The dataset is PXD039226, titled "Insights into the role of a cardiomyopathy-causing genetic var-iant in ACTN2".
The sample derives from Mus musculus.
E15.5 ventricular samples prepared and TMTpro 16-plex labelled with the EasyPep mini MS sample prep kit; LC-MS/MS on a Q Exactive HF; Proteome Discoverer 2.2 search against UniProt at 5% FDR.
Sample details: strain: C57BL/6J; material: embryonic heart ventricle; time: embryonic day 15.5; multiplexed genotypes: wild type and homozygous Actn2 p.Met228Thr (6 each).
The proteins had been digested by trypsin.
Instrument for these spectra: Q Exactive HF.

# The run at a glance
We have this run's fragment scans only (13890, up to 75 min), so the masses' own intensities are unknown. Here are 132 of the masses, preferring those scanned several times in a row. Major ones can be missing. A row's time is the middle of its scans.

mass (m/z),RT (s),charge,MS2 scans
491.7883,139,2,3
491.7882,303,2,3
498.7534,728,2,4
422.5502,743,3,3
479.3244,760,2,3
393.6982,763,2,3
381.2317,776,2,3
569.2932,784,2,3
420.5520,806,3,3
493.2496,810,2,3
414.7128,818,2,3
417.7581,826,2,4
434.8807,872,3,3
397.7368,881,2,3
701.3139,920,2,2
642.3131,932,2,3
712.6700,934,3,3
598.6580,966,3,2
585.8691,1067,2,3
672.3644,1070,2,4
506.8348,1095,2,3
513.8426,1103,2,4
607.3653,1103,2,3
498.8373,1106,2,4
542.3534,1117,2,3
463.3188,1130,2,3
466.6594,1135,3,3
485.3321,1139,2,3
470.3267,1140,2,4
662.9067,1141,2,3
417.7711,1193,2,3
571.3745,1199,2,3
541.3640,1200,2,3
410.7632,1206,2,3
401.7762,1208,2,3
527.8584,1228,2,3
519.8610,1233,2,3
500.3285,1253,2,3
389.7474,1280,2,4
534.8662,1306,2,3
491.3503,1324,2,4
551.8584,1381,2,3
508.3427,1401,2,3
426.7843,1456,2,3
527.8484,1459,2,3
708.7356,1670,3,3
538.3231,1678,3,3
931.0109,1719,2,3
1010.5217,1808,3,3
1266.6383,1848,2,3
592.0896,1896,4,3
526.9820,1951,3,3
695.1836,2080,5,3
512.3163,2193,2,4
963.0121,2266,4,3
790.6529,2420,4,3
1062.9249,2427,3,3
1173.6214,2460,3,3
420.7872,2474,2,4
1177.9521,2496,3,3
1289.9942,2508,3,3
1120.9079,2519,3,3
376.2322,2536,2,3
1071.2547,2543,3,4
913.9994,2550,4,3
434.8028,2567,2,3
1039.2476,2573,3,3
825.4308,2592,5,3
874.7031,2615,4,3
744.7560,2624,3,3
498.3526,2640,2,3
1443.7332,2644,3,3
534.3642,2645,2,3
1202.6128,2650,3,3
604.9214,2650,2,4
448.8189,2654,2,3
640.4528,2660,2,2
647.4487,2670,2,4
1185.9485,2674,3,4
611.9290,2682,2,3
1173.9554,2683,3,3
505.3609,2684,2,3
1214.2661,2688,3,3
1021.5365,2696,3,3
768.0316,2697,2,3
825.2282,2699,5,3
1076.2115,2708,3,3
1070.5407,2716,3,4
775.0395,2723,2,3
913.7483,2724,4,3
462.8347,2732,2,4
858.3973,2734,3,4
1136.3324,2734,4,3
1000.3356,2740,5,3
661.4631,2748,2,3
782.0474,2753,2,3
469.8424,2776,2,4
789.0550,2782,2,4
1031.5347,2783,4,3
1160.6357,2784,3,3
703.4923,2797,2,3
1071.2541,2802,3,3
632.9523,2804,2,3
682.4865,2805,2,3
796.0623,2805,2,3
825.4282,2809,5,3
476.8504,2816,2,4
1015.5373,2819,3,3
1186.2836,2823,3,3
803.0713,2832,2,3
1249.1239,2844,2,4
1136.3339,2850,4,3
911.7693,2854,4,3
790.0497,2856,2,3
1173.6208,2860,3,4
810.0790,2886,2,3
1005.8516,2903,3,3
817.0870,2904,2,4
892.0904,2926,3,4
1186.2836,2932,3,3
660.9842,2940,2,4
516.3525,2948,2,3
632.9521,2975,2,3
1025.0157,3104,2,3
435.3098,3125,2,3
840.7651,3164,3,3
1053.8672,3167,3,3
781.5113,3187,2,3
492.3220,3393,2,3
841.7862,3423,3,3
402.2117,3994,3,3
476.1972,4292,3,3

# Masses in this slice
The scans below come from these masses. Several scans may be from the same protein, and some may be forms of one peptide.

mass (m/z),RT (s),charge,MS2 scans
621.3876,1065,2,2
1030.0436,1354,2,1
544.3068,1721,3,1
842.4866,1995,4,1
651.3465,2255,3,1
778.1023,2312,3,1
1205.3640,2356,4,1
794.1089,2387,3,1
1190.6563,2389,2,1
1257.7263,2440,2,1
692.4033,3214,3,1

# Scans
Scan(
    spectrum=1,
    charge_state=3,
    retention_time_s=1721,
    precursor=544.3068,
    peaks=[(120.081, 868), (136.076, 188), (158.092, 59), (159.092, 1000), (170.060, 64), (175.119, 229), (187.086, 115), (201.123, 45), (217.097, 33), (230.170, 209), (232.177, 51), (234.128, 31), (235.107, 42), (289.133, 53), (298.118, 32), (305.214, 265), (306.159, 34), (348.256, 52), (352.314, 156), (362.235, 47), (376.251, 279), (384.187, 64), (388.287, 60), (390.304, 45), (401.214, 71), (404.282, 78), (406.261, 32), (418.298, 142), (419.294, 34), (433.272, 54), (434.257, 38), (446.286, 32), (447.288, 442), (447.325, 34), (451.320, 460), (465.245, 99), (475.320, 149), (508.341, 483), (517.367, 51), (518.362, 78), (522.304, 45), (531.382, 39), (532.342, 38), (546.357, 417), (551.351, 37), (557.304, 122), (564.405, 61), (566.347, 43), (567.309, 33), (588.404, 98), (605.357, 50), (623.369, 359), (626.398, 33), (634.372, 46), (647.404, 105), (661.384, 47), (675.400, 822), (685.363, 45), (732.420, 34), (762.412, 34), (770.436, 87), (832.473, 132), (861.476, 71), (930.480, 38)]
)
Fragment ions:
ion	m/z
imm(F)	120.081
imm(W)	159.092
intact tag	305.214
a1	348.256
b1	376.251
a2	419.294
b2	447.288
y1	451.320
y2	508.341
a3	518.362
b3	546.357
y3-H2O	605.357
y3	623.369
a4	647.404
b4	675.400
y4	770.436
b5	861.476
Ranked matches:
#1 [TMTpro]-AAVEWFDGK[TMTpro] [0.95]
#2 [TMTpro]-AAIDWFDGK[TMTpro] [0.05]
More than one peptide fits the precursor and some of the fragments.

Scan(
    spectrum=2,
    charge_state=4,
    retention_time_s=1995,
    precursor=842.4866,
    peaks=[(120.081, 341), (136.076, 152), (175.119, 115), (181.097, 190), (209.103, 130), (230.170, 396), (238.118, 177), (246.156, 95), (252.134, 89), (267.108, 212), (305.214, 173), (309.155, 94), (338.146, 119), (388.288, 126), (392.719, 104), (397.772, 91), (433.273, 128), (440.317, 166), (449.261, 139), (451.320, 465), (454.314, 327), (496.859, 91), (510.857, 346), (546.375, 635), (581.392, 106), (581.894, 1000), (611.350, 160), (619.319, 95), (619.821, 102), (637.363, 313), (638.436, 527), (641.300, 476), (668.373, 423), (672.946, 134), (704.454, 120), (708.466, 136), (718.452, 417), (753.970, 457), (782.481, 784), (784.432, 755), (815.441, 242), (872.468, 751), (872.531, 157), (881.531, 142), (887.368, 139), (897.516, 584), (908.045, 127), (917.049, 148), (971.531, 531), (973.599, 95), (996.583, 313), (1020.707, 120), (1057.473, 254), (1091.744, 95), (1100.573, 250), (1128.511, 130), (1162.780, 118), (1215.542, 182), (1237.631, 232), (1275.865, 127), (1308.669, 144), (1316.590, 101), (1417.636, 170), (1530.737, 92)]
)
Fragment ions:
ion	m/z
imm(F)	120.081
AH internal	209.103
HE internal	267.108
intact tag	305.214
AHE internal	338.146
b2++	397.772
y1	451.320
b3++	454.314
b4++	510.857
b5++	546.375
b6++	581.894
y2	611.350
y8++	619.319
y8++ isotope	619.821
b7++	638.436
y3	668.373
b8++	718.452
b9++	753.970
b10++	782.481
y4	815.441
y5	872.468
b12-H2O++	872.531
b12++	881.531
b13-H2O++	908.045
b13++	917.049
y6	971.531
b14++	973.599
b4	1020.707
b5	1091.744
y7	1100.573
b6	1162.780
y8	1237.631
b7	1275.865
y9	1308.669
Ranked matches:
#1 [TMTpro]-K[TMTpro]GLIAAIC[Carbamidomethyl]AGPTALLAHEVGFGC[Carbamidomethyl]K[TMTpro] [0.99]
Likely interfering peptide: [TMTpro]-QFGFIVLTTSAGIMDHEEAR [z=3] - y1 175.119, y2 246.156, b3 637.363, y5 641.300, b4 784.432, y7 887.368, b5 897.516, b6 996.583, y9 1057.473, y10 1128.511, y11 1215.542, y12 1316.590, y13 1417.636

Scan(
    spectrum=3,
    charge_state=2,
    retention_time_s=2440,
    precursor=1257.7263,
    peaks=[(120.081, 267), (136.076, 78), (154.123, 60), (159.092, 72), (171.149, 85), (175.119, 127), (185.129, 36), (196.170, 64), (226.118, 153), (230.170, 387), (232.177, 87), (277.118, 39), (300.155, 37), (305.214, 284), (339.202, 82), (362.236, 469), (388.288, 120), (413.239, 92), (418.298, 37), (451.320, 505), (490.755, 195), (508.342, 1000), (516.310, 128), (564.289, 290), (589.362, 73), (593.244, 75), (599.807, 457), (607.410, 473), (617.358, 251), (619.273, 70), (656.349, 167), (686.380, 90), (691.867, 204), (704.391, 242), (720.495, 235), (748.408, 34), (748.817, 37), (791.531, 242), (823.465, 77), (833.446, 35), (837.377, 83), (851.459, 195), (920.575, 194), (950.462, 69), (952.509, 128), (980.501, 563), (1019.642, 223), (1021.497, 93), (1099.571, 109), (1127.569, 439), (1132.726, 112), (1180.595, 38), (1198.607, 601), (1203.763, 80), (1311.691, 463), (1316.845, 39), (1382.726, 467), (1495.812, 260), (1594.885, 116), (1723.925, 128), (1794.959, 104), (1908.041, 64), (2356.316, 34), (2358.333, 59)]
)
Fragment ions:
ion	m/z
imm(F)	120.081
AL internal	185.129
FE internal	277.118
VEA internal	300.155
intact tag	305.214
b1	362.236
AIVE internal	413.239
y1	451.320
y2	508.342
b3	516.310
a4	589.362
y3	607.410
b4	617.358
PGTSFE internal	619.273
b5-H2O	686.380
b5	704.391
y4	720.495
y5	791.531
a6	823.465
b6-H2O	833.446
b6	851.459
y6	920.575
a7	952.509
b7	980.501
y7	1019.642
a8	1099.571
b8	1127.569
y8	1132.726
b9-H2O	1180.595
b9	1198.607
y9	1203.763
b10	1311.691
y10	1316.845
b11	1382.726
b12	1495.812
b13	1594.885
b14	1723.925
b15	1794.959
b16	1908.041
Ranked matches:
#1 [TMTpro]-GPGTSFEFALAIVEALVGK[TMTpro] [0.99]

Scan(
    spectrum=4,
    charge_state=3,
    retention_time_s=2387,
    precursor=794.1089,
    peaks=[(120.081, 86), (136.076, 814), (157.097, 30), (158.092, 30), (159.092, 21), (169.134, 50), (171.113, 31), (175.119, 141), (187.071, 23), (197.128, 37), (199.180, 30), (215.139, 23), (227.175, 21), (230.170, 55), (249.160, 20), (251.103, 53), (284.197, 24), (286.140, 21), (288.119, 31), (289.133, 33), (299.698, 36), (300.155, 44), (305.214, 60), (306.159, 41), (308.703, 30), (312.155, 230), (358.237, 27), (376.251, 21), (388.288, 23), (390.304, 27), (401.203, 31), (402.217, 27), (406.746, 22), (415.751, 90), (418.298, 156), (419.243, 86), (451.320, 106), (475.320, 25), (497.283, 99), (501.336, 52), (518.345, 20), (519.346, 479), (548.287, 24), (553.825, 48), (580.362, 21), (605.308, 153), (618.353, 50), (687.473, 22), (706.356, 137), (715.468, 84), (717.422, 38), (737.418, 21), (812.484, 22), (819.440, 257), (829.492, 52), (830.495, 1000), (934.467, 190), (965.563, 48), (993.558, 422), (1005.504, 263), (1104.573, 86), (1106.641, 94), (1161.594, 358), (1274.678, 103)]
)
Fragment ions:
ion	m/z
imm(Y)	136.076
GV internal	157.097
y1-NH3	158.092
PV-CO internal	169.134
LG internal	171.113
y1	175.119
AD internal	187.071
PV internal	197.128
LL-CO internal	199.180
LT internal	215.139
LL internal	227.175
LLG internal	284.197
VAD internal	286.140
TGE internal	288.119
y2-NH3	289.133
ADL internal	300.155
intact tag	305.214
y2	306.159
PVD internal	312.155
a1	390.304
ADLT internal	401.203
y3-NH3	402.217
b1	418.298
y3	419.243
b2-H2O	501.336
b2	519.346
y4	548.287
y5	605.308
a4	687.473
y6	706.356
b4	715.468
b5-H2O	812.484
y7	819.440
b5	830.495
y8	934.467
a6	965.563
b6	993.558
y9	1005.504
y10	1104.573
b7	1106.641
y11	1161.594
y12	1274.678
Ranked matches:
#1 [TMTpro]-LTPVDYLLGVADLTGELMR [0.99]

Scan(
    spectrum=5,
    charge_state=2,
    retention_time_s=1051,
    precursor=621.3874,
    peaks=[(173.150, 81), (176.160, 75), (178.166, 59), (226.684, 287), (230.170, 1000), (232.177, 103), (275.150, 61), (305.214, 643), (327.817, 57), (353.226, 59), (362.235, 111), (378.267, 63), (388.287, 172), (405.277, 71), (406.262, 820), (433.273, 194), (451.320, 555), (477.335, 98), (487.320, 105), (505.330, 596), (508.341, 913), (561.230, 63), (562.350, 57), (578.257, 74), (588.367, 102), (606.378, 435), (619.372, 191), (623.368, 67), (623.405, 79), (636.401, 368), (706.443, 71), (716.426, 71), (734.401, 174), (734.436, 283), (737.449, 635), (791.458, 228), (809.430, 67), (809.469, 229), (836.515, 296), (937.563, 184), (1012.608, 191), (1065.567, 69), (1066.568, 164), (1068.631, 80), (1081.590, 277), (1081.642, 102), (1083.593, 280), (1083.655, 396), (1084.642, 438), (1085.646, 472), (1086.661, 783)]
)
Fragment ions:
ion	m/z
intact tag	305.214
a1	378.267
b1	406.262
y1	451.320
y2	508.341
a5	706.443
b5-H2O	716.426
b5	734.436
b6	791.458
y6	836.515
Ranked matches:
#1 [TMTpro]-TLAGSGK[TMTpro] [0.25]

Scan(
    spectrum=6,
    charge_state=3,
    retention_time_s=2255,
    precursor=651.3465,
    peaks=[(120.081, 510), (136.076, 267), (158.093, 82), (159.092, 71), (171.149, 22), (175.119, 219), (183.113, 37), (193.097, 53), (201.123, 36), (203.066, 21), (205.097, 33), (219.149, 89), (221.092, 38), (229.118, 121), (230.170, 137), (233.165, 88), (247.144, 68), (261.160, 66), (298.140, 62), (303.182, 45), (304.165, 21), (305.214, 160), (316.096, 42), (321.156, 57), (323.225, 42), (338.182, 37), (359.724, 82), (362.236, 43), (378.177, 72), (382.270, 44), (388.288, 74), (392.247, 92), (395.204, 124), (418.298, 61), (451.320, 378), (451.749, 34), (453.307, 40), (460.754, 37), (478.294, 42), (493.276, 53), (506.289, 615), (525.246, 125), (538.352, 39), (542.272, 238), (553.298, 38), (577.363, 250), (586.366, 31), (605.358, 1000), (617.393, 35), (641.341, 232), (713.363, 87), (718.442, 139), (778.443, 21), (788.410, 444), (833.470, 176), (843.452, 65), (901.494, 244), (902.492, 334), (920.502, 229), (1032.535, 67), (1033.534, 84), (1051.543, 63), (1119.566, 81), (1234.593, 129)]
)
Fragment ions:
ion	m/z
imm(F)	120.081
imm(Y)	136.076
y1-NH3	158.093
y1	175.119
GY-CO internal	193.097
ID-CO internal	201.123
DS internal	203.066
FG internal	205.097
FV-CO internal	219.149
GY internal	221.092
ID internal	229.118
LF-CO internal	233.165
FV internal	247.144
LF internal	261.160
VFG internal	304.165
intact tag	305.214
y2-NH3	321.156
y2	338.182
y3-NH3	378.177
b1	392.247
y3	395.204
a2	478.294
b2	506.289
y4-NH3	525.246
y4	542.272
a3	577.363
b3	605.358
y5	641.341
b4	718.442
y6	788.410
b5	833.470
y7	901.494
b6-H2O	902.492
b6	920.502
y8	1032.535
b7-H2O	1033.534
b7	1051.543
y9	1119.566
y10	1234.593
Ranked matches:
#1 [TMTpro]-SNVIDSMLFVFGYR [0.99]

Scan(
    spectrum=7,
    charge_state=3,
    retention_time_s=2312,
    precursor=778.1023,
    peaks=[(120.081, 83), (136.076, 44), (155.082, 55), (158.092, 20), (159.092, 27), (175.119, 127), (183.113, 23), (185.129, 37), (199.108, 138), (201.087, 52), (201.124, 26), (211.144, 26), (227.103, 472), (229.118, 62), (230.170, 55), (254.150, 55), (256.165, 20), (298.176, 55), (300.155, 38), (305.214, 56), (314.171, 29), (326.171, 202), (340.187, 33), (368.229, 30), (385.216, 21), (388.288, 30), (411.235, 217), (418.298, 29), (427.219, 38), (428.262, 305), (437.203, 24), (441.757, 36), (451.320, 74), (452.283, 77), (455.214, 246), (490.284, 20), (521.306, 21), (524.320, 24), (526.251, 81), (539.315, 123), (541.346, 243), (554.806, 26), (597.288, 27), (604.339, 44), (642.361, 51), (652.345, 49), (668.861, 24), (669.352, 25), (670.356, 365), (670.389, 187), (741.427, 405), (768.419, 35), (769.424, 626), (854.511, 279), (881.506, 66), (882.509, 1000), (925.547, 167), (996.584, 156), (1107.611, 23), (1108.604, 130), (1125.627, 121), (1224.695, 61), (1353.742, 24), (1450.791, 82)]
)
Fragment ions:
ion	m/z
imm(F)	120.081
PG internal	155.082
y1-NH3	158.092
y1	175.119
AL internal	185.129
PE-CO internal	199.108
EA internal	201.087
EV-CO internal	201.124
LP internal	211.144
PE internal	227.103
EV internal	229.118
PGV internal	254.150
AAL internal	256.165
VEA internal	300.155
intact tag	305.214
LAE internal	314.171
PEV internal	326.171
LPE internal	340.187
y4-NH3	411.235
y4	428.262
b1	452.283
PEVE internal	455.214
y10-NH3++	490.284
b2-H2O	521.306
y5-NH3	524.320
PEVEA internal	526.251
b2	539.315
y5	541.346
y11-NH3++	554.806
PEVEAA internal	597.288
y12-NH3++	604.339
a3	642.361
b3-H2O	652.345
y13-NH3++	668.861
b3	670.356
y6	670.389
y7	741.427
b4	769.424
y8	854.511
b5	882.509
y9	925.547
y10	996.584
y11-H2O	1107.611
b7	1108.604
y11	1125.627
y12	1224.695
y13	1353.742
y14	1450.791
Ranked matches:
#1 [TMTpro]-FSMVLPEVEAALAEIPGVR [0.99]

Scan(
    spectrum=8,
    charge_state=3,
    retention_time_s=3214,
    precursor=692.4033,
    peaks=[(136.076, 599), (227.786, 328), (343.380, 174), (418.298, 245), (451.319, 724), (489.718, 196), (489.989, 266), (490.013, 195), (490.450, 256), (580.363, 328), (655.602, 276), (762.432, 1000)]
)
Fragment ions: none made
Ranked matches: no reliable match

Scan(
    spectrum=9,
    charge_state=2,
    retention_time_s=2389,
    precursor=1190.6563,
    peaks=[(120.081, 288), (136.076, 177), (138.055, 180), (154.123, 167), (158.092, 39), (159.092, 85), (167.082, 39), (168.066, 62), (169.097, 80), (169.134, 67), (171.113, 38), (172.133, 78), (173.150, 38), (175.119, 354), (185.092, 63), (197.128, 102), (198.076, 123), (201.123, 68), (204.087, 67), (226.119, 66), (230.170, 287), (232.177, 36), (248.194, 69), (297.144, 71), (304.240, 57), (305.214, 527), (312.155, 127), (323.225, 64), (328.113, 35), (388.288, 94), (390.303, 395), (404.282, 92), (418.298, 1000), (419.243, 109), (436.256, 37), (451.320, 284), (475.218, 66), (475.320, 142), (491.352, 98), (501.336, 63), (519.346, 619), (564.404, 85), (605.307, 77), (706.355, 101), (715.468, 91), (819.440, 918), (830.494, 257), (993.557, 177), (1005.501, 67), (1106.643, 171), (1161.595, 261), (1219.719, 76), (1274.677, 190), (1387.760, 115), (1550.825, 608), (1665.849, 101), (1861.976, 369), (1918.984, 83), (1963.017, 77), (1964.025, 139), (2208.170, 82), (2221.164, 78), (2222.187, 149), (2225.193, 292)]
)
The same neutral mass as scan 4, in a different charge state and at about the same time. Shared peaks include scan 4's y1, y3, y5, y6, y7, y9, y11 and y12.
Fragment ions:
ion	m/z
imm(Y)	136.076
y1-NH3	158.092
PV-CO internal	169.134
LG internal	171.113
y1	175.119
PV internal	197.128
intact tag	305.214
PVD internal	312.155
a1	390.303
b1	418.298
y3	419.243
PVDY internal	475.218
a2	491.352
b2-H2O	501.336
b2	519.346
y5	605.307
y6	706.355
b4	715.468
y7	819.440
b5	830.494
b6	993.557
y9	1005.501
b7	1106.643
y11	1161.595
b8	1219.719
y12	1274.677
y13	1387.760
y14	1550.825
y15	1665.849
y17	1861.976
y18	1963.017
y18 isotope	1964.025
Ranked matches:
#1 [TMTpro]-LTPVDYLLGVADLTGELMR [0.99]

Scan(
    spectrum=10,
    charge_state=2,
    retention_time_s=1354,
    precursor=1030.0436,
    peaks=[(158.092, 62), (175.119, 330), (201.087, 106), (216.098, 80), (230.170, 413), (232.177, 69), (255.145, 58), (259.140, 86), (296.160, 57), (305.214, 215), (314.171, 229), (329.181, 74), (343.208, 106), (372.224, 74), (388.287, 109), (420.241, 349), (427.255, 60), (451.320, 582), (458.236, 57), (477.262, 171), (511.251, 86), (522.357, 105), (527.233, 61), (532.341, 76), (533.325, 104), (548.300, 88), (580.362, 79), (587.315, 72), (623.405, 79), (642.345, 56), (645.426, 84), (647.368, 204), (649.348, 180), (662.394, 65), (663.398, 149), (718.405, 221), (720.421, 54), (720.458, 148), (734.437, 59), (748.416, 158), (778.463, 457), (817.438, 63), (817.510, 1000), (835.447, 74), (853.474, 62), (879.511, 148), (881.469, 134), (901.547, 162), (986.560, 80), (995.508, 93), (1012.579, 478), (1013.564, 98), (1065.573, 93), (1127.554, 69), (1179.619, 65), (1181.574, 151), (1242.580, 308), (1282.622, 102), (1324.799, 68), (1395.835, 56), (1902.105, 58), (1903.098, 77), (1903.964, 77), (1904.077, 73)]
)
Fragment ions:
ion	m/z
PPT internal	296.160
intact tag	305.214
y1	451.320
b2	477.262
y2	522.357
b3	548.300
y3	623.405
b4	649.348
a5	720.421
y4	720.458
b5	748.416
b6-H2O	817.438
y5	817.510
b6	835.447
b8	1127.554
b9	1242.580
Ranked matches:
#1 [TMTpro]-GDATVSYEDPPTAK[TMTpro] [0.98]

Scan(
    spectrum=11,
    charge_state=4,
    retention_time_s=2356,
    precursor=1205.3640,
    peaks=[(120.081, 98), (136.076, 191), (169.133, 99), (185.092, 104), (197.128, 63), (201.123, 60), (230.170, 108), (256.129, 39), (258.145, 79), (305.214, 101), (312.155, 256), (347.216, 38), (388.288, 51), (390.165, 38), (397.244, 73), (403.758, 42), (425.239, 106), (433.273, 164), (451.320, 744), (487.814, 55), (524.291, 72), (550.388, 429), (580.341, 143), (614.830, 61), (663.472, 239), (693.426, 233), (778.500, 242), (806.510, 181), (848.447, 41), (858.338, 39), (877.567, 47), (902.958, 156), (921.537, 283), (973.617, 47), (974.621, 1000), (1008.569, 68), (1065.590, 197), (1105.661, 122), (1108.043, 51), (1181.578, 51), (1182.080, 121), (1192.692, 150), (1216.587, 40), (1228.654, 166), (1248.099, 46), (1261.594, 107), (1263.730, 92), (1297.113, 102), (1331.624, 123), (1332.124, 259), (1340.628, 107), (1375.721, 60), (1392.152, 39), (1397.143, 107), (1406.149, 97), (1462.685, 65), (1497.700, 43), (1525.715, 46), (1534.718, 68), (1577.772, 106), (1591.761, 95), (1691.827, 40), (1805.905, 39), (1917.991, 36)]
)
Fragment ions:
ion	m/z
imm(F)	120.081
imm(Y)	136.076
PV-CO internal	169.133
PV internal	197.128
IS internal	201.123
ISG internal	258.145
intact tag	305.214
PVD internal	312.155
PVDI internal	425.239
b1	433.273
y1	451.320
y6++	487.814
y2	550.388
b2	580.341
y3	663.472
b3	693.426
y4	778.500
b4	806.510
y5	877.567
b5	921.537
y6	974.621
b6	1008.569
b7	1065.590
y7	1105.661
b16++	1108.043
b17++	1181.578
b17++ isotope	1182.080
y8	1192.692
b8	1228.654
b18++	1261.594
y9	1263.730
b19++	1297.113
b20-H2O++	1331.624
b20-NH3++	1332.124
b20++	1340.628
b9	1375.721
b21-H2O++	1397.143
b21++	1406.149
b22++	1462.685
b23-NH3++	1497.700
b24-H2O++	1525.715
b24++	1534.718
b11	1577.772
b12	1691.827
b14	1917.991
Ranked matches:
#1 [TMTpro]-QFLLDSGYFSDNILC[Carbamidomethyl]HFC[Carbamidomethyl]ASMISGLVTTAASMPVDIVK[TMTpro] selected as M+2 [0.99]

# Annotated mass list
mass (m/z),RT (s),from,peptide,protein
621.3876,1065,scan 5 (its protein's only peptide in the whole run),[TMTpro]-TLAGSGK[TMTpro] (only a guess),"Srcin1, if the peptide is right (rests on one peptide)"
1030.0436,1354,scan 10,[TMTpro]-GDATVSYEDPPTAK[TMTpro],Ewsr1
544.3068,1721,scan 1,[TMTpro]-AAVEWFDGK[TMTpro],Ewsr1
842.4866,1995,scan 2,[TMTpro]-K[TMTpro]GLIAAIC[Carbamidomethyl]AGPTALLAHEVGFGC[Carbamidomethyl]K[TMTpro],Park7
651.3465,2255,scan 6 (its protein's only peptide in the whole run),[TMTpro]-SNVIDSMLFVFGYR,Smc4 (rests on one peptide)
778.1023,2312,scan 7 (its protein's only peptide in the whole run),[TMTpro]-FSMVLPEVEAALAEIPGVR,Isoc1 (rests on one peptide)
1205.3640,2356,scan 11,[TMTpro]-QFLLDSGYFSDNILC[Carbamidomethyl]HFC[Carbamidomethyl]ASMISGLVTTAASMPVDIVK[TMTpro] selected as M+2,Slc25a11
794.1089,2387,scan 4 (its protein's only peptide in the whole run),[TMTpro]-LTPVDYLLGVADLTGELMR,Tsnax (rests on one peptide)
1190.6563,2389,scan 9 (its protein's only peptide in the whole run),[TMTpro]-LTPVDYLLGVADLTGELMR,Tsnax (rests on one peptide)
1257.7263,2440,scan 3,[TMTpro]-GPGTSFEFALAIVEALVGK[TMTpro],Park7
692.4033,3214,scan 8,unassigned,-

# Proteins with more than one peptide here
- Scans 1 and 10: 2 peptides of RNA-binding protein EWS (Ewsr1, Q61545). These scans cover residues 410-432 of its 655 residues.
- Scans 2 and 3: 2 peptides of Parkinson disease protein 7 homolog (Park7, Q99LX0). These scans cover residues 99-122 and 157-175 of its 189 residues.